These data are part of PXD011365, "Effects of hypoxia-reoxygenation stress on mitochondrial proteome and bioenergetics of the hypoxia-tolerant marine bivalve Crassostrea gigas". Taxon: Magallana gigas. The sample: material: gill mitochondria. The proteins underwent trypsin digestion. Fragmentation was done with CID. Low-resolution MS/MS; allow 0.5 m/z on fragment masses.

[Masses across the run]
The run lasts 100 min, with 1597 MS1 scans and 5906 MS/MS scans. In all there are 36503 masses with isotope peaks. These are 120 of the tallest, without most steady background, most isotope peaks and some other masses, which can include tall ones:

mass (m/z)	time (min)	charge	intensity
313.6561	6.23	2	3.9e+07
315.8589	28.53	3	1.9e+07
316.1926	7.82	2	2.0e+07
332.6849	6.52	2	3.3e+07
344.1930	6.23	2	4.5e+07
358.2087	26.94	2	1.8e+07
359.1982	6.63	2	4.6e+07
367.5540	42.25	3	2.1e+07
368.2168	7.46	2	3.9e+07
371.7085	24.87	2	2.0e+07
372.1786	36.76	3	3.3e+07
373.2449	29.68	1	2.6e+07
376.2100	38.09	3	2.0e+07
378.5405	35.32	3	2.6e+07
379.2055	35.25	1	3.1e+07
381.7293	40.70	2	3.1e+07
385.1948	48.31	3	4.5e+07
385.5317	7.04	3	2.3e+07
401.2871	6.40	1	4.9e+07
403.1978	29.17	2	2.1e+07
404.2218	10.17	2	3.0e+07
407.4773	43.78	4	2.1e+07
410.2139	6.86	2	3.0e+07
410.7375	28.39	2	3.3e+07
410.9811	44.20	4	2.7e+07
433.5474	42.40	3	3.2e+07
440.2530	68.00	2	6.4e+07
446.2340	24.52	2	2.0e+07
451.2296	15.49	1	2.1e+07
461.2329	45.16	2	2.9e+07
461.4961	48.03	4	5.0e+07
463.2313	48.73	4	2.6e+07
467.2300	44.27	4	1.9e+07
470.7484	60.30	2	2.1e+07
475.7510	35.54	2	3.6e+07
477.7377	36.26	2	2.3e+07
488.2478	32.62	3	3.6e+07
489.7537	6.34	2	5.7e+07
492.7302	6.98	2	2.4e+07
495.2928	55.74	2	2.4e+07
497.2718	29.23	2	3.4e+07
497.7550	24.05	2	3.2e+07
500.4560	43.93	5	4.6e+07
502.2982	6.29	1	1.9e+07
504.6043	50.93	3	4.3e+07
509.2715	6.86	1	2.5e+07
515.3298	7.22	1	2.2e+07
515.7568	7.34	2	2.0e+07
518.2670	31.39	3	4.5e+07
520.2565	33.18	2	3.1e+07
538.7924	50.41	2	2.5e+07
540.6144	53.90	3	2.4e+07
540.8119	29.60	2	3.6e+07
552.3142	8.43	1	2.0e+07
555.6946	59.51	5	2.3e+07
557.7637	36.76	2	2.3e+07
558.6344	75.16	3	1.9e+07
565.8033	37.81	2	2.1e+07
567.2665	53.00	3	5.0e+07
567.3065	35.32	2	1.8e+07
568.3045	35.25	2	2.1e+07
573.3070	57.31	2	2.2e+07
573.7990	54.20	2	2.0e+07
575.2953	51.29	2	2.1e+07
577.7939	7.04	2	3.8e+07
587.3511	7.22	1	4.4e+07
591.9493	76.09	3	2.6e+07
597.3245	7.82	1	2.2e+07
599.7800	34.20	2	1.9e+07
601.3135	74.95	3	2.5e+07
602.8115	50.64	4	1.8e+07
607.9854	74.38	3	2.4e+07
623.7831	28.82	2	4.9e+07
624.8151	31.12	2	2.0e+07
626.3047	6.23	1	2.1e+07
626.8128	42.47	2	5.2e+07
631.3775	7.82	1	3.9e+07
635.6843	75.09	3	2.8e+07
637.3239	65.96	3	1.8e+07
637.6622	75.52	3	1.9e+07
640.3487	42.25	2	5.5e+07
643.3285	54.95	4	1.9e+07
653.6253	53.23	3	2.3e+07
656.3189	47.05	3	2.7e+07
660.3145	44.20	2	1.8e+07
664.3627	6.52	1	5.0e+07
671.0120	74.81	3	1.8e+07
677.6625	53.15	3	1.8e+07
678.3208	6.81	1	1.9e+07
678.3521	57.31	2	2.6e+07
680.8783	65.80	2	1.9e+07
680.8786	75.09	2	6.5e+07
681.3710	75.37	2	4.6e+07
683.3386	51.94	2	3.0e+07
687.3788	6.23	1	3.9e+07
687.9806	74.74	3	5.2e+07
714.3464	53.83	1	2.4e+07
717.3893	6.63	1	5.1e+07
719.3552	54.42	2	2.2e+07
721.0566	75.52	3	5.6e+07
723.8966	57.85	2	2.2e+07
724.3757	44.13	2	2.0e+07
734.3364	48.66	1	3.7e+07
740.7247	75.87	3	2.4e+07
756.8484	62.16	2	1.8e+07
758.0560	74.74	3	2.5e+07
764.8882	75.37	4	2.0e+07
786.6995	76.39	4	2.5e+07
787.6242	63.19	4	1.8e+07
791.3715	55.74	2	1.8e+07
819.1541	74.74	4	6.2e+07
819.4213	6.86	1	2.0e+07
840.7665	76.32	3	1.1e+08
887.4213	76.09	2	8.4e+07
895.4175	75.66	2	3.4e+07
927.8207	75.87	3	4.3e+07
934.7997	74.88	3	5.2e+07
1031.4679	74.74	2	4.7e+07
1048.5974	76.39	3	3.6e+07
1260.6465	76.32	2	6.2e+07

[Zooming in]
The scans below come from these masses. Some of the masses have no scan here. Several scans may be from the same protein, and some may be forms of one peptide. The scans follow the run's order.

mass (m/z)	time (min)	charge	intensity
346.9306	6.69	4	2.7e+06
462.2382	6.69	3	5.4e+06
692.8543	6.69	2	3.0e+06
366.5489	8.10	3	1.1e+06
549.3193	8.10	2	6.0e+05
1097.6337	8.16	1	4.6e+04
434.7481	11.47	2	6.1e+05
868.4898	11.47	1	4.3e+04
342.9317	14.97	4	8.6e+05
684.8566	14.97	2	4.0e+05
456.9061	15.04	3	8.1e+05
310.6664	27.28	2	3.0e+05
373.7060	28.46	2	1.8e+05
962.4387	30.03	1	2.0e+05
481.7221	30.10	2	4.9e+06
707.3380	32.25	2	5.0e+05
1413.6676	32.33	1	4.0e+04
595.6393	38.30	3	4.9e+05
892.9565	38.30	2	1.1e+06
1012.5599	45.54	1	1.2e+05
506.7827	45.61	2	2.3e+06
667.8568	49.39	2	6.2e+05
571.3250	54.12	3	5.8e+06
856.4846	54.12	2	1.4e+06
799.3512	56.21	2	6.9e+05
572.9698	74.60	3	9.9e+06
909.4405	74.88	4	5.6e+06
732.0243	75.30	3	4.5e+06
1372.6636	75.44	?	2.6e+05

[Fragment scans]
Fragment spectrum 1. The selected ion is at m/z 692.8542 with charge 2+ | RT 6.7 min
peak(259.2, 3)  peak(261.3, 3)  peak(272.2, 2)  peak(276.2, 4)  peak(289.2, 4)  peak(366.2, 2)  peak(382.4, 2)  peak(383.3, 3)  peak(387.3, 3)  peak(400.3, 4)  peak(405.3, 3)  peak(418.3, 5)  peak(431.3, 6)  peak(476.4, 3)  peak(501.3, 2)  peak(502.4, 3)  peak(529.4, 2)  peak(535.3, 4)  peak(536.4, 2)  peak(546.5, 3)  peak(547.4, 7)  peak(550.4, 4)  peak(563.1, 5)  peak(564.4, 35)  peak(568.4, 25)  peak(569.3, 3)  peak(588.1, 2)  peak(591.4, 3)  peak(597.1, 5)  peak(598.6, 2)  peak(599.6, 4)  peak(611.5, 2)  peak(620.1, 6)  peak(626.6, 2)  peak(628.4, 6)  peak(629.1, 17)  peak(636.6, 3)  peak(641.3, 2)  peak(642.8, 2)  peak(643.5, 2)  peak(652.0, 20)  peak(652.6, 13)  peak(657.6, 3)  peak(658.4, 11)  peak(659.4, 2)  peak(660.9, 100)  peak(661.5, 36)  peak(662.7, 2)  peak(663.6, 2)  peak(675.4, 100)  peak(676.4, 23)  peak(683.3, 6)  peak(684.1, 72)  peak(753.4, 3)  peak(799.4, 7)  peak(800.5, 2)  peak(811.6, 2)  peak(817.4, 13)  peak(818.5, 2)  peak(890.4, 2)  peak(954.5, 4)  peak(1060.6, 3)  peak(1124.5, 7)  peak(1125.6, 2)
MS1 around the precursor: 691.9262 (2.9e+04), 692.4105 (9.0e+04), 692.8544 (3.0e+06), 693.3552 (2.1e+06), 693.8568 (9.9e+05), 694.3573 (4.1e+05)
Possible peptides:
#1 LGQQM(+15.99)KDHGIGGK (high, 99%)
Protein: UspA domain-containing protein (A0A8W8MWU0, Magallana gigas)
Fragment ions:
  684.1 precursor-H2O 2+
  568.4 y6
  817.4 b7
  1124.5 b10
  799.4 b7-H2O
  683.3 y7
  431.3 y5
  954.5 b8
  261.3 y3
  569.3 y6 13C
  818.5 b7 13C
  811.6 y8
  1125.6 b10 13C
  800.5 b7-H2O 13C

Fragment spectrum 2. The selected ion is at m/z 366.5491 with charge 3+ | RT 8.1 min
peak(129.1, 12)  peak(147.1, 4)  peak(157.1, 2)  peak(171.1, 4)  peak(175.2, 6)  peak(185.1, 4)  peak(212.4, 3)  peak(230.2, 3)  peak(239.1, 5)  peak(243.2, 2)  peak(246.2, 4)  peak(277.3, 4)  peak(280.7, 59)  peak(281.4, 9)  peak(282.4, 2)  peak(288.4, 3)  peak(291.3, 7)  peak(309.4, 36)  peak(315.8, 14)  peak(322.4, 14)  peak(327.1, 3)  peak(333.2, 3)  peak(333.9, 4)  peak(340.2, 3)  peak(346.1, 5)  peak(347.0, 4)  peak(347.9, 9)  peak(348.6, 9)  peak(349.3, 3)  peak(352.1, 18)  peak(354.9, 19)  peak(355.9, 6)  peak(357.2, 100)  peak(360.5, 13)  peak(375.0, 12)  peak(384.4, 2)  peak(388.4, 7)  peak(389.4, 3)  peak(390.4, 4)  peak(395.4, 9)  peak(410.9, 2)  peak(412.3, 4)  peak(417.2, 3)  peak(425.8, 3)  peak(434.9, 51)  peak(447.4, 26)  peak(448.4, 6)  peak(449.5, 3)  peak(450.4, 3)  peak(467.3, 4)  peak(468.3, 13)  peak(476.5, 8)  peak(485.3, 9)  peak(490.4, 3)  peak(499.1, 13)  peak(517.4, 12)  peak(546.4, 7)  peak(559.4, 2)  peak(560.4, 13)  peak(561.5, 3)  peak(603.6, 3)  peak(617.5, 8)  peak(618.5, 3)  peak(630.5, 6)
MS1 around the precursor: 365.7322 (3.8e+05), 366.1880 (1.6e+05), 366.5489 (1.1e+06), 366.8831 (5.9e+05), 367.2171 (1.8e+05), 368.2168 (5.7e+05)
Possible peptides:
#1 TKTHLEIQK (high, 99%)
Protein: EF-hand domain-containing protein (A0A8W8J3F9, Magallana gigas)
Fragment ions:
  434.9 y7 2+
  315.8 y5 2+
  468.3 b4
  499.1 y8 2+
  517.4 y4
  129.1 y1-H2O
  476.5 b8 2+
  388.4 y3
  630.5 y5
  147.1 y1
  230.2 b2

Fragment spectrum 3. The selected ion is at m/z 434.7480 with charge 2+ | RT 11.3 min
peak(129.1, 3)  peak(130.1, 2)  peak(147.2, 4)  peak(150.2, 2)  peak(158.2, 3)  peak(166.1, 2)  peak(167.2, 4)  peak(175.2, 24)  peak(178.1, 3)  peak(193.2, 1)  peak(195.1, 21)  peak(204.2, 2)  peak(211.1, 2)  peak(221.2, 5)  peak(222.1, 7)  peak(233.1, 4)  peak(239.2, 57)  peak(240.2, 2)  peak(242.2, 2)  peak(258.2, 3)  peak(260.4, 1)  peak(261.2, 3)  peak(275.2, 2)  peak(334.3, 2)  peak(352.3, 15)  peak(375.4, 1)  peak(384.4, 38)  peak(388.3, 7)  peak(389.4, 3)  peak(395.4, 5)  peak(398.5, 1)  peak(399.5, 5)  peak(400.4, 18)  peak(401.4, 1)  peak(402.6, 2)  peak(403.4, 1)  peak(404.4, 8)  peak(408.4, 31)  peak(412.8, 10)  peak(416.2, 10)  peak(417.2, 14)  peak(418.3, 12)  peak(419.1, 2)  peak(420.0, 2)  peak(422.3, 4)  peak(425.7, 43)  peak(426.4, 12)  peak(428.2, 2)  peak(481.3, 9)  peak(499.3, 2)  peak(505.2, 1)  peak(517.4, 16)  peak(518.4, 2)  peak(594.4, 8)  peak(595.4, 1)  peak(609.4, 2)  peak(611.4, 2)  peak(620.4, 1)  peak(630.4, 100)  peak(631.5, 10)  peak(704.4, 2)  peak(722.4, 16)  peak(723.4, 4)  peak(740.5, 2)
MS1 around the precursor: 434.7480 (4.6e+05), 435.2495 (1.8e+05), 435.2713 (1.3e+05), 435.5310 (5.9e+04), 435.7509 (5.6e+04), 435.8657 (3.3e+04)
Against scan 2, the neutral mass is about 229.14 Da lighter. The peaks in common include that scan's y1, y3, y4 and y5. Moved by the same mass, divided by the ion's charge: scan 2's b4 to 239.2 (b2 here), y8 2+ to 384.4 (y6 2+ here).
Possible peptides:
#1 THLEIQK (high, 99%)
Protein: EF-hand domain-containing protein (A0A8W8J3F9, Magallana gigas)
Fragment ions:
  630.4 y5
  239.2 b2
  425.7 precursor-H2O 2+
  384.4 y6 2+
  722.4 b6
  517.4 y4
  352.3 b3
  631.5 y5 13C
  481.3 b4
  594.4 b5
  388.3 y3
  221.2 b2-H2O
  147.2 y1
  723.4 b6 13C
  258.2 y2-NH3
  389.4 y3 13C
  275.2 y2
  499.3 y4-H2O
  518.4 y4 13C
  595.4 b5 13C

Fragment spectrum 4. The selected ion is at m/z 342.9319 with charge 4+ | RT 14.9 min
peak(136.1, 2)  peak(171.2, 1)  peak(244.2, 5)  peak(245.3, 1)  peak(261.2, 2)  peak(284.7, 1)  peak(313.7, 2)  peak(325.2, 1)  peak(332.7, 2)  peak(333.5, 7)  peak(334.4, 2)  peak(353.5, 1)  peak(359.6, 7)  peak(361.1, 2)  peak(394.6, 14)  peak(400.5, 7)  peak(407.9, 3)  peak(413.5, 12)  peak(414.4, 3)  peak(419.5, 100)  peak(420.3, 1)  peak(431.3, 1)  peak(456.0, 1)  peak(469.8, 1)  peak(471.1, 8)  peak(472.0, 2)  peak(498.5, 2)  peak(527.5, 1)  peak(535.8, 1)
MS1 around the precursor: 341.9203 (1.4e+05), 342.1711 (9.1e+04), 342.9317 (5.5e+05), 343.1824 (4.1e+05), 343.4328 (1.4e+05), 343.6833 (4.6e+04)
Possible peptides:
#1 LGQQMKDHGIGGK (high, 99%)
Protein: UspA domain-containing protein (A0A8W8MWU0, Magallana gigas)
Fragment ions:
  419.5 y12 3+
  394.6 y11-H2O 3+ or y11-NH3 3+
  400.5 y11 3+
  244.2 y3-NH3
  261.2 y3

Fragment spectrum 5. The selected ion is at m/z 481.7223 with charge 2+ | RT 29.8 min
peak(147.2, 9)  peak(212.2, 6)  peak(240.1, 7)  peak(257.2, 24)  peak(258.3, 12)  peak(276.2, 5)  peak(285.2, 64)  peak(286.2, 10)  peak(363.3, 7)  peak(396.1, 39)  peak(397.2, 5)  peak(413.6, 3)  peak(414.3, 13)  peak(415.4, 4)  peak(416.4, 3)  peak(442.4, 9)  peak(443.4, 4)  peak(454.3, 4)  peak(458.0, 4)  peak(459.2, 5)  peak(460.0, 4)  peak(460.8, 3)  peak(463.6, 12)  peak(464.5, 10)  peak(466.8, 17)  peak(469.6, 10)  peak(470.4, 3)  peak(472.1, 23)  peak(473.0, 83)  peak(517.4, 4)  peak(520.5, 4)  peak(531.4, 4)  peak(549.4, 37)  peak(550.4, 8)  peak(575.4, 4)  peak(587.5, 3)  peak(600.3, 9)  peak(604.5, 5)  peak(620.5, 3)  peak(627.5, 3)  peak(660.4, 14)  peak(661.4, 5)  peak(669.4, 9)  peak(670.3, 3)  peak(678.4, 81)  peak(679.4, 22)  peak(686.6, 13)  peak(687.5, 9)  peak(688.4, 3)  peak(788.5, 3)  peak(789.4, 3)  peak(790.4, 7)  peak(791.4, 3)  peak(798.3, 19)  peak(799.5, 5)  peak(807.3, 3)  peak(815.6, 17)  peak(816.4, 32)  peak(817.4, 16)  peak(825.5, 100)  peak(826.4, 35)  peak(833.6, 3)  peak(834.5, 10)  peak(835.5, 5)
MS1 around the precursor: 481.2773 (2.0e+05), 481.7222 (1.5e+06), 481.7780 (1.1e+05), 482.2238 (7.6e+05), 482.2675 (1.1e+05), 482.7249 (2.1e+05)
Possible peptides:
#1 HFEWSEK (high, 99%)
Protein: Ribosomal protein L37 (CGI_10014579, K1PNZ8, Magallana gigas)
Fragment ions:
  825.5 y6
  473.0 precursor-H2O 2+
  678.4 y5
  285.2 b2
  549.4 y4
  826.4 y6 13C
  816.4 b6
  257.2 a2
  679.4 y5 13C
  798.3 b6-H2O
  817.4 b6 13C
  660.4 y5-H2O
  414.3 b3
  669.4 b5-H2O
  147.2 y1
  600.3 b4
  550.4 y4 13C
  363.3 y3
  276.2 y2
  799.5 b6-H2O 13C
  415.4 b3 13C
  670.3 b5-H2O 13C

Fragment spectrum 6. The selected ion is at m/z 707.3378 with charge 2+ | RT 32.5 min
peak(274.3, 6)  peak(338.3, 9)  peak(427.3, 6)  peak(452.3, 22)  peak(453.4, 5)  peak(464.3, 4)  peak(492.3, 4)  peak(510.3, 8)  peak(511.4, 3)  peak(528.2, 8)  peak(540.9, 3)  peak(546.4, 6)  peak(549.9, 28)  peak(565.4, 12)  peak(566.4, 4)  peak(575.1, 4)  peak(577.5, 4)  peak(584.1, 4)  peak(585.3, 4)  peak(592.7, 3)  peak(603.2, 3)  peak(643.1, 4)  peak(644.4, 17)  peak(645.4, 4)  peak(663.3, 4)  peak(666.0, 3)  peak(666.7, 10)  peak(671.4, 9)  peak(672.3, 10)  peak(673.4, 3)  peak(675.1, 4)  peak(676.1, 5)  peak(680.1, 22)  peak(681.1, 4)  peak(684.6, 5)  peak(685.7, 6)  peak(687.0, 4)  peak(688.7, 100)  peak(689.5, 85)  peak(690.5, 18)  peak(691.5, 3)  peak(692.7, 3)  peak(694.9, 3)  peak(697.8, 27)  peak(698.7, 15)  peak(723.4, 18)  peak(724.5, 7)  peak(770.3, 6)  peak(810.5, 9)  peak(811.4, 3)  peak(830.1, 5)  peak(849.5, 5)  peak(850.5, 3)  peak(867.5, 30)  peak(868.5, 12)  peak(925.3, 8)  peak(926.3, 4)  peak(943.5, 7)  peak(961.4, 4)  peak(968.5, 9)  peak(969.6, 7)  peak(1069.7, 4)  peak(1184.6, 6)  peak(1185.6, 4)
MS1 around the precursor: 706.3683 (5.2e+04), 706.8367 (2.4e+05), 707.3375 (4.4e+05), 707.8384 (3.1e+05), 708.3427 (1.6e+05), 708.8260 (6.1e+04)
Possible peptides:
#1 EVDTTGSGTINYR via the M+1 peak (high, 99%)
Protein: EF-hand domain-containing protein (A0A8W8J3F9, Magallana gigas)
Fragment ions:
  867.5 y8
  697.8 precursor-H2O 2+
  452.3 y3
  723.4 y6
  868.5 y8 13C
  565.4 y4
  672.3 b7-H2O
  338.3 y2
  810.5 y7
  968.5 y9
  528.2 b5-H2O
  724.5 y6 13C
  943.5 b10-H2O
  546.4 b5
  427.3 b4-H2O
  1184.6 y11
  453.4 y3 13C
  849.5 y8-H2O
  1185.6 y11 13C
  1069.7 y10
  566.4 y4 13C
  961.4 b10
  603.2 b6
  673.4 b7-H2O 13C
  811.4 y7 13C

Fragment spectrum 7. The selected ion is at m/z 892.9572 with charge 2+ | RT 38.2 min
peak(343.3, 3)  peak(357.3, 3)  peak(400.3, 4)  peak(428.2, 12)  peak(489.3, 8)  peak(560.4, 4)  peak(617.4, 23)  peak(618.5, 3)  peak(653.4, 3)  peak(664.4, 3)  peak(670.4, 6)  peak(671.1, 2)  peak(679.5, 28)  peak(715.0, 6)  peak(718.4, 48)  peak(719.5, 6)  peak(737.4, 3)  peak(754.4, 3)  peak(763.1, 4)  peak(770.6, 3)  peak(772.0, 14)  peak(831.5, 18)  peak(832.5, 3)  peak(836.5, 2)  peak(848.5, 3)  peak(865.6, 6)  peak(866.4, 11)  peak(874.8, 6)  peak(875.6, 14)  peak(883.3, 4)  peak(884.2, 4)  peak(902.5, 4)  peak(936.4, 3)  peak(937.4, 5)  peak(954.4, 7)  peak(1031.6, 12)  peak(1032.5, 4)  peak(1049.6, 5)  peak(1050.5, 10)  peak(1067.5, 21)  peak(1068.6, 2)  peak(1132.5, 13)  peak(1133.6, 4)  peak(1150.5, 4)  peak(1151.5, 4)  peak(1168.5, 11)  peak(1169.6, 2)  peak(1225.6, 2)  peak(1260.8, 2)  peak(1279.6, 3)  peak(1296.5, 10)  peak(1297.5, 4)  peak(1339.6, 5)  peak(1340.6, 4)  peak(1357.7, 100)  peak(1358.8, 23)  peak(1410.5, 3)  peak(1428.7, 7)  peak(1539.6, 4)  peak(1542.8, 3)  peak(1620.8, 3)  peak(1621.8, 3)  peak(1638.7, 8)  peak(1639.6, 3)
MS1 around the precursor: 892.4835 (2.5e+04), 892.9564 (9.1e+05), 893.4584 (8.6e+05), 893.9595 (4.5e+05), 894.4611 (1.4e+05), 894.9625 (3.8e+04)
Possible peptides:
#1 LENAPQTEAITGANEVK (high, 99%)
Protein: 2-oxo-4-hydroxy-4-carboxy-5-ureidoimidazoline decarboxylase (A0A8W8I0Y1, Magallana gigas)
Fragment ions:
  1357.7 y13
  718.4 y7
  679.5 y13 2+
  617.4 y6
  1358.8 y13 13C
  1067.5 b10
  831.5 y8
  772.0 y15 2+
  1132.5 y11
  1031.6 y10
  428.2 b4
  1168.5 b11
  866.4 b8-NH3
  1296.5 b13
  1050.5 b10-NH3
  489.3 y4
  1638.7 b16
  954.4 b9
  1428.7 y14
  719.5 y7 13C
  715.0 y14 2+
  1049.6 b10-H2O
  937.4 b9-NH3
  1339.6 y13-H2O
  1539.6 b15
  1151.5 b11-NH3
  1150.5 b11-H2O
  1032.5 y10 13C
  902.5 y9
  883.3 b8
  1133.6 y11 13C
  400.3 a4
  1297.5 b13 13C
  560.4 y5
  1639.6 b16 13C
  754.4 b7
  1279.6 b13-NH3
  1621.8 b16-NH3
  653.4 b6
  737.4 b7-NH3
  832.5 y8 13C
  618.5 y6 13C
  1620.8 b16-H2O
  1542.8 y15
  936.4 b9-H2O
  1260.8 y12
  1225.6 b12
  1068.6 b10 13C
  836.5 y16 2+
  1169.6 b11 13C

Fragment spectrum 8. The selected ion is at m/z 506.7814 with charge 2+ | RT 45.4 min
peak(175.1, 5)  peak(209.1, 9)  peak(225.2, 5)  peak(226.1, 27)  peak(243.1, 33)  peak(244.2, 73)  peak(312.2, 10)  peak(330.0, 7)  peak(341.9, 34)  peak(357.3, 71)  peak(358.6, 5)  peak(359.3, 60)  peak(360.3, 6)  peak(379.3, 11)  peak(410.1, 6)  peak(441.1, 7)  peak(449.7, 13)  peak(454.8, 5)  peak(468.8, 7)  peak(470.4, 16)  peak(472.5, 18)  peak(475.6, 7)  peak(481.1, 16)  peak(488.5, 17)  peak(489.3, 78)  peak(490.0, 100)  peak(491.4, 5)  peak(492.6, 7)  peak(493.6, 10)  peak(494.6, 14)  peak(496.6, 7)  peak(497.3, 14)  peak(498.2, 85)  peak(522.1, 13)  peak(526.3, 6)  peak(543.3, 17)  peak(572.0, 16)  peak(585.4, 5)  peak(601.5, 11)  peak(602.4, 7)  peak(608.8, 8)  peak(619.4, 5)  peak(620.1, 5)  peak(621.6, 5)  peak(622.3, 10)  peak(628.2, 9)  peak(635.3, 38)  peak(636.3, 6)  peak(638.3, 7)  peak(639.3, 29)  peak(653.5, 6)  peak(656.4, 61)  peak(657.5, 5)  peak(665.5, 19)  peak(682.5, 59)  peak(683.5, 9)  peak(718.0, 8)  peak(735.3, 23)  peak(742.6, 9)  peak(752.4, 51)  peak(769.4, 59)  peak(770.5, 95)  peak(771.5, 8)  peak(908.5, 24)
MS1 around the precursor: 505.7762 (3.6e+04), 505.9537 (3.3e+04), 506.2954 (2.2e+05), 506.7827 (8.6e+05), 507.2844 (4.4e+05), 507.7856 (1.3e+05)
Possible peptides:
#1 NQNWILPK (high, 99%)
Protein: Prohormone-4 (A0A8W8HZW8, Magallana gigas)
Fragment ions:
  770.5 y6
  498.2 precursor-H2O 2+
  244.2 y2
  357.3 y3
  656.4 y5 or b5
  769.4 b6
  752.4 b6-NH3
  243.1 b2
  639.3 b5-NH3
  226.1 b2-NH3
  543.3 b4
  470.4 y4
  449.7 y7 2+
  771.5 y6 13C
  638.3 b5-H2O
  526.3 b4-NH3
  225.2 b2-H2O

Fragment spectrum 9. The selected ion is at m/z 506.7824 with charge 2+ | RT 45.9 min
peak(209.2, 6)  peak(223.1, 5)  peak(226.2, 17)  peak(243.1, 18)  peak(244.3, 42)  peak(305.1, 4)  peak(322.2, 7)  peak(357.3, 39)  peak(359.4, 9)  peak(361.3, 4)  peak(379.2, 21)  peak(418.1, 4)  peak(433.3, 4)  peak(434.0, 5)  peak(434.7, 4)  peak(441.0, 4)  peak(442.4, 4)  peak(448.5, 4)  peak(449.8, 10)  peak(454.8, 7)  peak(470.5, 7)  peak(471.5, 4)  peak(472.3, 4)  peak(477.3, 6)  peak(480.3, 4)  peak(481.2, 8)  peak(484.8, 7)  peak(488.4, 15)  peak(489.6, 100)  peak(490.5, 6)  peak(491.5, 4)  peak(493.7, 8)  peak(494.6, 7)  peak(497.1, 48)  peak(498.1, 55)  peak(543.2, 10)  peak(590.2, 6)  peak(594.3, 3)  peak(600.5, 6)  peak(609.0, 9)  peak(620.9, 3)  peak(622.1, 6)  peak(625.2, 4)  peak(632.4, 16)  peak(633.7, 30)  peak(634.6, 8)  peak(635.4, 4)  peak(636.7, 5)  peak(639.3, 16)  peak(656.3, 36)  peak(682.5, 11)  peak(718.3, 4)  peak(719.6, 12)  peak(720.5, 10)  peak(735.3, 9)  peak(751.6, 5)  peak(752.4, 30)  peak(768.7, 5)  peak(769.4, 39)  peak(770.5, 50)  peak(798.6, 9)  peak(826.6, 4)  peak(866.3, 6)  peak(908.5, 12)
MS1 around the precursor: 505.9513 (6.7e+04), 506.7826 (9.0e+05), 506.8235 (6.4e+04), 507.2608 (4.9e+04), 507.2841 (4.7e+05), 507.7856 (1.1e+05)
Same precursor as scan 8. Shared peaks include scan 8's b2, b4, b6, y2, y6 and y7 2+.
Possible peptides:
#1 NQNWILPK (high, 99%)
Protein: Prohormone-4 (A0A8W8HZW8, Magallana gigas)
Fragment ions:
  498.1 precursor-H2O 2+
  770.5 y6
  244.3 y2
  357.3 y3 or b3
  769.4 b6
  656.3 y5 or b5
  243.1 b2
  226.2 b2-NH3 or y2-H2O
  639.3 b5-NH3
  543.2 b4
  449.8 y7 2+
  866.3 b7

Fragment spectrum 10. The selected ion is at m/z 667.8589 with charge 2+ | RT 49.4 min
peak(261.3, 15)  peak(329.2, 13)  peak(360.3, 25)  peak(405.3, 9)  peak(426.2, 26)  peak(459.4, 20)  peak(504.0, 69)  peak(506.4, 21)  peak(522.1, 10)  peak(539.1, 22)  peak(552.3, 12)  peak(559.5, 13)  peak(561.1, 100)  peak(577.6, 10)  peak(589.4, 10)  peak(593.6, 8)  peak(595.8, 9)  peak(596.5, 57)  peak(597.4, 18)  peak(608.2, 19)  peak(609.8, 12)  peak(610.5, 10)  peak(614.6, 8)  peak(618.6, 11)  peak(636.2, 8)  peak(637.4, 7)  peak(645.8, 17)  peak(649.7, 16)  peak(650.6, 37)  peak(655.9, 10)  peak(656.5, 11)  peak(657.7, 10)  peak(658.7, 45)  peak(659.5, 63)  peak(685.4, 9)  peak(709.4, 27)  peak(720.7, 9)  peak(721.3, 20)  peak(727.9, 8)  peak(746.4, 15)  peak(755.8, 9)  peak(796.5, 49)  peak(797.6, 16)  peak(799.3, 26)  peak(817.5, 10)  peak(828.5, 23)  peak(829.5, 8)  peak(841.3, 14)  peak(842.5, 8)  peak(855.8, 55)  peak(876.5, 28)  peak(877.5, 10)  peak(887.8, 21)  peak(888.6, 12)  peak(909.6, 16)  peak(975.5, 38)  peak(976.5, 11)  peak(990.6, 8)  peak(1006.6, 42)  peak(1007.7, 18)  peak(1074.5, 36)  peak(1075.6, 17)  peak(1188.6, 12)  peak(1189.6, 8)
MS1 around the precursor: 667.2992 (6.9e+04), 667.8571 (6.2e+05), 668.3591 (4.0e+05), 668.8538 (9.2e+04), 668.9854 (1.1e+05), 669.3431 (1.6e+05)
Possible peptides:
#1 (+42.01)-GDNPLSIHVVNK (high, 99%)
Protein: 2-oxo-4-hydroxy-4-carboxy-5-ureidoimidazoline decarboxylase (A0A8W8I0Y1, Magallana gigas)
Fragment ions:
  561.1 y10 2+
  504.0 y9 2+
  596.5 y5
  796.5 y7
  658.7 precursor-H2O 2+
  1006.6 y9
  975.5 b9
  1074.5 b10
  876.5 b8
  709.4 y6
  426.2 b4
  360.3 y3
  459.4 y4
  721.3 b7-H2O
  608.2 b6-H2O
  1007.7 y9 13C
  597.4 y5 13C
  1075.6 b10 13C
  797.6 y7 13C
  909.6 y8
  261.3 y2
  329.2 b3
  1188.6 b11
  618.6 y11 2+
  976.5 b9 13C
  877.5 b8 13C
  1189.6 b11 13C

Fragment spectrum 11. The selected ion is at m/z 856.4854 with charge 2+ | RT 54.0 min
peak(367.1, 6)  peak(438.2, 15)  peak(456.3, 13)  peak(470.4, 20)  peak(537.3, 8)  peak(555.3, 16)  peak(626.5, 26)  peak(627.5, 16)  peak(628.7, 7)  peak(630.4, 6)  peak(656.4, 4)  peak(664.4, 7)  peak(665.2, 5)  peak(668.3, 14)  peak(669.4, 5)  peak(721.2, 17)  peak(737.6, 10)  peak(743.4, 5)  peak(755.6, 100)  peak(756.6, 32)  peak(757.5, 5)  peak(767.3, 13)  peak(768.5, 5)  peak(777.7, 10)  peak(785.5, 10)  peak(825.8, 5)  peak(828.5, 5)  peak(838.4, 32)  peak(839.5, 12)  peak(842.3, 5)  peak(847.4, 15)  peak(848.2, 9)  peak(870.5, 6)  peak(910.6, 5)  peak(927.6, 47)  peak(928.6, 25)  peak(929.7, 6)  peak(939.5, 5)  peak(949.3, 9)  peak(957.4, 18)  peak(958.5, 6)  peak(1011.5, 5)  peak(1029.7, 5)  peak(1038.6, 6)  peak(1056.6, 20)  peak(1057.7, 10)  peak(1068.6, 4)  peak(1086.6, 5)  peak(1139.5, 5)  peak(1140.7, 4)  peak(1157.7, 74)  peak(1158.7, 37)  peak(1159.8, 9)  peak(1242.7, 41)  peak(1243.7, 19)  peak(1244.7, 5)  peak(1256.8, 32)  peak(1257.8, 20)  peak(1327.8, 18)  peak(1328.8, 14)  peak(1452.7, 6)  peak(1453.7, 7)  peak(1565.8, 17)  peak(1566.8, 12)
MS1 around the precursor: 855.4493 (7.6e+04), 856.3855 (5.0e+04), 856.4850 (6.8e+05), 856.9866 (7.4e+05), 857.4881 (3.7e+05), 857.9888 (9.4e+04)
Possible peptides:
#1 SALLAVTEGDERPLLK (high, 99%)
Protein: Prohormone-4 (A0A8W8HZW8, Magallana gigas)
Fragment ions:
  755.6 y6
  1157.7 y10
  927.6 y8
  1242.7 b12
  1158.7 y10 13C
  1256.8 y11
  756.6 y6 13C
  626.5 y5
  928.6 y8 13C
  1056.6 y9
  470.4 y4
  1257.8 y11 13C
  1243.7 b12 13C
  1327.8 y12
  957.4 b10
  1565.8 b15
  721.2 y13 2+
  555.3 b6
  438.2 b5-H2O
  847.4 precursor-H2O 2+
  1328.8 y12 13C
  456.3 b5
  1566.8 b15 13C
  777.7 y14 2+
  737.6 y6-H2O
  1057.7 y9 13C
  785.5 b8
  537.3 b6-H2O
  664.4 y12 2+
  1453.7 b14 13C
  1452.7 b14
  958.5 b10 13C
  870.5 y7
  1038.6 y9-H2O
  1086.6 b11
  910.6 y8-NH3
  939.5 b10-H2O
  656.4 b7
  1068.6 b11-H2O

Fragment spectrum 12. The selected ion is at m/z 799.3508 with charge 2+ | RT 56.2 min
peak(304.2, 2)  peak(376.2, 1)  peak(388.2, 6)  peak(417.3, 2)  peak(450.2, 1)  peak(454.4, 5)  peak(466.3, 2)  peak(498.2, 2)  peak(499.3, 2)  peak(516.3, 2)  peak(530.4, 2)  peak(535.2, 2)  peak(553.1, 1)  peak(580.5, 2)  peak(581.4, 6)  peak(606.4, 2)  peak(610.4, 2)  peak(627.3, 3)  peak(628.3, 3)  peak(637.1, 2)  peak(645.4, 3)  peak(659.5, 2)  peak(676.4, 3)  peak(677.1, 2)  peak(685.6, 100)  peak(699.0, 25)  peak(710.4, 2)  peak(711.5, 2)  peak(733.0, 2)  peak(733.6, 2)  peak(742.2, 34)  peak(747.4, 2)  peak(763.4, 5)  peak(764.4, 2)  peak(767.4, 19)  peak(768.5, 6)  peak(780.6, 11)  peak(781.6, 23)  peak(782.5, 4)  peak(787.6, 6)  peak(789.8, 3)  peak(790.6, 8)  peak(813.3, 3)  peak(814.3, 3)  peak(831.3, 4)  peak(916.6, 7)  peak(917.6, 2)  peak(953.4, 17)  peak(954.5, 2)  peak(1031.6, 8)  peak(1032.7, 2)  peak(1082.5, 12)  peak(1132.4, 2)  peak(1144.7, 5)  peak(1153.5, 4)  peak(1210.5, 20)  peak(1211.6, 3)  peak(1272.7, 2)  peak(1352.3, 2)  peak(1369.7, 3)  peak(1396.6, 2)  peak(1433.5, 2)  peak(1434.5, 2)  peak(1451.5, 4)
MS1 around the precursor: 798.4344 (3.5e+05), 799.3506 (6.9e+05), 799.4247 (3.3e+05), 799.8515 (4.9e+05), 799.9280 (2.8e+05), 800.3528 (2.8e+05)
Possible peptides:
#1 NSWGAEWGEDGYVK (high, 99%)
Protein: Cathepsin L (A0A8W8J5G8, Magallana gigas)
Fragment ions:
  742.2 y13 2+
  699.0 y12 2+
  1210.5 y11
  767.4 y7
  953.4 y8
  1082.5 y9
  388.2 b3
  768.5 y7 13C
  581.4 y5
  1451.5 b13
  831.3 b7
  1153.5 y10
  814.3 b7-NH3
  813.3 b7-H2O
  1211.6 y11 13C
  627.3 b6-H2O
  645.4 b6
  710.4 y6
  516.3 b5
  1396.6 y12
  466.3 y4
  1434.5 b13-NH3
  1132.4 b10
  498.2 b5-H2O
  954.5 y8 13C

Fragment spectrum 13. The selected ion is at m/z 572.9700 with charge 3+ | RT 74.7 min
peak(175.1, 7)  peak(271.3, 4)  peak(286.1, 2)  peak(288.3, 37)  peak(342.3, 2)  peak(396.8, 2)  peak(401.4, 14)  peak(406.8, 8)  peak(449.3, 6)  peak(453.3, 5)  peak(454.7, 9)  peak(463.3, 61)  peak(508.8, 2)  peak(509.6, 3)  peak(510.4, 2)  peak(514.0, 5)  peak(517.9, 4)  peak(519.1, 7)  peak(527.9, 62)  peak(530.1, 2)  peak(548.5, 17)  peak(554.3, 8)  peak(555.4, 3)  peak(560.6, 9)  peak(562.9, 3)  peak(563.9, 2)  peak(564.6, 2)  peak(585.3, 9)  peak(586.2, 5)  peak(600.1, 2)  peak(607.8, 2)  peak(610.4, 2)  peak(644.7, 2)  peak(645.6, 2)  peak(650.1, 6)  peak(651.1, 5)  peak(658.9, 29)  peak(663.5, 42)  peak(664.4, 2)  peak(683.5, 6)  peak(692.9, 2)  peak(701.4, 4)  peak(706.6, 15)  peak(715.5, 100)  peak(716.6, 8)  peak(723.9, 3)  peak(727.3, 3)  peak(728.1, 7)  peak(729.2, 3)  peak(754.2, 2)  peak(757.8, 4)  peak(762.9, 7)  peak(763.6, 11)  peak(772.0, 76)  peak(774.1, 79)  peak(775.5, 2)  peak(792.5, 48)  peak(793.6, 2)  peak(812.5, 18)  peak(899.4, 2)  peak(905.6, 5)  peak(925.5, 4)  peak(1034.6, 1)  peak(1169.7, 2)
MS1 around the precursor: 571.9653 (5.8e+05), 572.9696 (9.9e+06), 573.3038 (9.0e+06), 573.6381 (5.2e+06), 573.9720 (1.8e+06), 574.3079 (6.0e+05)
Possible peptides:
#1 NRPSVEELEDFLLR (high, 99%)
Protein: Prohormone-4 (A0A8W8HZW8, Magallana gigas)
Fragment ions:
  715.5 b12 2+
  772.0 b13 2+
  527.9 b9 2+
  463.3 b8 2+
  792.5 y6
  663.5 y5
  288.3 y2
  658.9 b11 2+
  812.5 b7
  548.5 y4
  706.6 b12-H2O 2+
  401.4 y3
  454.7 b8-H2O 2+ or b8-NH3 2+
  585.3 b10 2+
  554.3 b5
  406.8 b7 2+
  175.1 y1
  683.5 b6
  453.3 y7 2+
  905.6 y7
  925.5 b8
  517.9 y8 2+
  555.4 b5 13C
  723.9 y12 2+
  342.3 b6 2+
  775.5 y6-NH3
  793.6 y6 13C
  508.8 y8-H2O 2+
  664.4 y5 13C
  1034.6 y8

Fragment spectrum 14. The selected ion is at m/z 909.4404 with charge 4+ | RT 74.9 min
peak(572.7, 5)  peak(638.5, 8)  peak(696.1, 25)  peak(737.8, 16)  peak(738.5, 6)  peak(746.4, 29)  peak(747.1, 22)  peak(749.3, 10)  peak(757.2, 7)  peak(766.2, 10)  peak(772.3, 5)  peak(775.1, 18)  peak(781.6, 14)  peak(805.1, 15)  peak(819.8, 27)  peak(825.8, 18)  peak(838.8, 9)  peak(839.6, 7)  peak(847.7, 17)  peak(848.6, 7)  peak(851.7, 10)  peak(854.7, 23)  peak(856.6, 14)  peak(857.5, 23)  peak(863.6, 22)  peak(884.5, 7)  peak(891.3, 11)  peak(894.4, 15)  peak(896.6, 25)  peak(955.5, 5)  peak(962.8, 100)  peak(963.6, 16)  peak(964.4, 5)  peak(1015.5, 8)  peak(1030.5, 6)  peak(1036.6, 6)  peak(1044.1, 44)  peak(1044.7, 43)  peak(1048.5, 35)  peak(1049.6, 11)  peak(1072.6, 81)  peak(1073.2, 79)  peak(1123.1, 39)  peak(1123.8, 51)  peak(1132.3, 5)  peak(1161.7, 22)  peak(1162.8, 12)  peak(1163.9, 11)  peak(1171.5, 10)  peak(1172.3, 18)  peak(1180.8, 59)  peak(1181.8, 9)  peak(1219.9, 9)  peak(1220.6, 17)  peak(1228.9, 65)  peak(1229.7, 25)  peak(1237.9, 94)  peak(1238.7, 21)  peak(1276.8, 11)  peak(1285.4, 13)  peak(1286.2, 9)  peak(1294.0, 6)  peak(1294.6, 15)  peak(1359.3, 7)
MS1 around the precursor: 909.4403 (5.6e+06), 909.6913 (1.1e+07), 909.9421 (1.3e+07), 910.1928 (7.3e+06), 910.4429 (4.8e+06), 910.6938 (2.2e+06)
Possible peptides:
#1 KLSSINEEFLNDTGYSEVEDLEANLEQYKEK (fairly high, 90%)
Protein: EF-hand domain-containing protein (A0A8W8J3F9, Magallana gigas)
Fragment ions:
  962.8 y16 2+
  1237.9 y21 2+
  1072.6 y18 2+
  1180.8 y20 2+
  1044.1 y17 2+
  1123.1 y19 2+
  1048.5 b9
  746.4 b13 2+
  696.1 b12 2+
  854.7 y14 2+
  1161.7 b10
  775.1 b14 2+
  805.1 y13 2+
  1294.6 y22 2+
  856.6 b15 2+
  1162.8 b10 13C
  1049.6 b9 13C
  749.3 y19 3+
  638.5 b11 2+
  884.5 b8-NH3
  772.3 b7

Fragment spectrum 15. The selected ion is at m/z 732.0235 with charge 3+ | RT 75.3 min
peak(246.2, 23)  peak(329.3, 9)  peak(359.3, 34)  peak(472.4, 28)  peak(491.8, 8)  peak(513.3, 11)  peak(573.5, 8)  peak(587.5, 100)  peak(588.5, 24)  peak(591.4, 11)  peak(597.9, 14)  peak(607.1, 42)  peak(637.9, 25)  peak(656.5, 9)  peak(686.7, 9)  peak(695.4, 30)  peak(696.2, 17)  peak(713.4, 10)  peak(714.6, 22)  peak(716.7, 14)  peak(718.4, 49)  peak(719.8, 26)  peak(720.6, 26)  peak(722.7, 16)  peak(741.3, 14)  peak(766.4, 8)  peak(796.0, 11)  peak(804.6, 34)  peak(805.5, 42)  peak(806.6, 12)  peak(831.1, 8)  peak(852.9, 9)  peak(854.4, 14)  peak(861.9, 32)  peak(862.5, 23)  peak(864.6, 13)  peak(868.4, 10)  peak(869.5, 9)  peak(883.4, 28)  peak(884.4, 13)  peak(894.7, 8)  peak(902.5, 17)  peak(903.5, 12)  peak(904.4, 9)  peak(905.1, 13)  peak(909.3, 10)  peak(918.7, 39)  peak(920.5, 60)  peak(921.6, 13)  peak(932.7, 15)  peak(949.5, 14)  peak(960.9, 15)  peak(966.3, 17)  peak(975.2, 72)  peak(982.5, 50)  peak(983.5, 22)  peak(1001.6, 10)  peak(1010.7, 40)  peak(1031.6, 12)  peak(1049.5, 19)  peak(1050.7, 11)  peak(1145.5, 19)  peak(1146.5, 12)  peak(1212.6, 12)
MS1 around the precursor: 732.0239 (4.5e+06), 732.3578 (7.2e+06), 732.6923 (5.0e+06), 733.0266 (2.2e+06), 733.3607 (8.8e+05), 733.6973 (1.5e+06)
Possible peptides:
#1 LKYWEYVYEDSMDLIAR (high, 99%)
Protein: Citrate synthase (A0A8W8MWR9, Magallana gigas)
Fragment ions:
  587.5 y5
  975.2 b15 2+
  920.5 y8
  982.5 b7
  718.4 y6
  805.5 y7
  607.1 y10 2+
  1010.7 b16 2+
  918.7 b14 2+
  804.6 b12 2+
  359.3 y3
  861.9 b13 2+
  695.4 b10 2+
  472.4 y4
  883.4 b6
  720.6 b5
  637.9 b9 2+
  588.5 y5 13C
  246.2 y2
  983.5 b7 13C
  1049.5 y9
  1145.5 b8
  884.4 b6 13C
  921.6 y8 13C
  1212.6 y10
  806.6 y7 13C
  1146.5 b8 13C
  1050.7 y9 13C
  591.4 b4
  1001.6 b16-H2O 2+
  656.5 y11 2+
  491.8 b7 2+

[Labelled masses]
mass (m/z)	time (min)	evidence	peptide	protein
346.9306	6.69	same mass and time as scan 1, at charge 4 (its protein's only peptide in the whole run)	LGQQM(+15.99)KDHGIGGK	UspA domain-containing protein (A0A8W8MWU0) (rests on one peptide)
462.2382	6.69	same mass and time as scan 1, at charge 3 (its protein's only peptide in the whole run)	LGQQM(+15.99)KDHGIGGK	UspA domain-containing protein (A0A8W8MWU0) (rests on one peptide)
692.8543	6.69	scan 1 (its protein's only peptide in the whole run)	LGQQM(+15.99)KDHGIGGK	UspA domain-containing protein (A0A8W8MWU0) (rests on one peptide)
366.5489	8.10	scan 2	TKTHLEIQK	EF-hand domain-containing protein (A0A8W8J3F9)
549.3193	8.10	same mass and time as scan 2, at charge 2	TKTHLEIQK	EF-hand domain-containing protein (A0A8W8J3F9)
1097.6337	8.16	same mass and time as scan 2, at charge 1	TKTHLEIQK	EF-hand domain-containing protein (A0A8W8J3F9)
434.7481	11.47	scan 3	THLEIQK	EF-hand domain-containing protein (A0A8W8J3F9)
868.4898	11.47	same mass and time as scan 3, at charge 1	THLEIQK	EF-hand domain-containing protein (A0A8W8J3F9)
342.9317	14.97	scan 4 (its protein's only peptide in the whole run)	LGQQMKDHGIGGK	UspA domain-containing protein (A0A8W8MWU0) (rests on one peptide)
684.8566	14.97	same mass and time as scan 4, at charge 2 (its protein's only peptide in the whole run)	LGQQMKDHGIGGK	UspA domain-containing protein (A0A8W8MWU0) (rests on one peptide)
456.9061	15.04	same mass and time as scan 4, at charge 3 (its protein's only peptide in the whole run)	LGQQMKDHGIGGK	UspA domain-containing protein (A0A8W8MWU0) (rests on one peptide)
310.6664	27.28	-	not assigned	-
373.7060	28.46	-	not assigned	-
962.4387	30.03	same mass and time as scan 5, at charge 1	HFEWSEK	Ribosomal protein L37 (K1PNZ8)
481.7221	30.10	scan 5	HFEWSEK	Ribosomal protein L37 (K1PNZ8)
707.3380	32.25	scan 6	EVDTTGSGTINYR via the M+1 peak	EF-hand domain-containing protein (A0A8W8J3F9)
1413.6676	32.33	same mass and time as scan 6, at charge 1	EVDTTGSGTINYR via the M+1 peak	EF-hand domain-containing protein (A0A8W8J3F9)
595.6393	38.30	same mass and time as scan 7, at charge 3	LENAPQTEAITGANEVK	2-oxo-4-hydroxy-4-carboxy-5-ureidoimidazoline decarboxylase (A0A8W8I0Y1)
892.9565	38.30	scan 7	LENAPQTEAITGANEVK	2-oxo-4-hydroxy-4-carboxy-5-ureidoimidazoline decarboxylase (A0A8W8I0Y1)
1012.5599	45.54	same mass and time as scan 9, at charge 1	NQNWILPK	Prohormone-4 (A0A8W8HZW8)
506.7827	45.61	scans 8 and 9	NQNWILPK	Prohormone-4 (A0A8W8HZW8)
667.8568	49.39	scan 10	(+42.01)-GDNPLSIHVVNK	2-oxo-4-hydroxy-4-carboxy-5-ureidoimidazoline decarboxylase (A0A8W8I0Y1)
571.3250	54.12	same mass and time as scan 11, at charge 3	SALLAVTEGDERPLLK	Prohormone-4 (A0A8W8HZW8)
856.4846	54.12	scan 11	SALLAVTEGDERPLLK	Prohormone-4 (A0A8W8HZW8)
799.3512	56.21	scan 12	NSWGAEWGEDGYVK	Cathepsin L (A0A8W8J5G8)
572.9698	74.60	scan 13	NRPSVEELEDFLLR	Prohormone-4 (A0A8W8HZW8)
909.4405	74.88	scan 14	KLSSINEEFLNDTGYSEVEDLEANLEQYKEK	EF-hand domain-containing protein (A0A8W8J3F9)
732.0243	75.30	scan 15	LKYWEYVYEDSMDLIAR	Citrate synthase (A0A8W8MWR9)
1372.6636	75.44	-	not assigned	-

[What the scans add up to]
- Scans 2, 3, 6 and 14: 4 peptides of EF-hand domain-containing protein (A0A8W8J3F9, Magallana gigas). These scans cover residues 24-54, 81-89 and 93-105 of its 148 residues.
- Scans 7 and 10: 2 peptides of 2-oxo-4-hydroxy-4-carboxy-5-ureidoimidazoline decarboxylase (A0A8W8I0Y1, Magallana gigas). These scans cover residues 12-23 and 154-170 of its 191 residues.
- Scans 8, 9, 11 and 13: 3 peptides of Prohormone-4 (A0A8W8HZW8, Magallana gigas). These scans cover residues 174-195 and 233-248 of its 274 residues.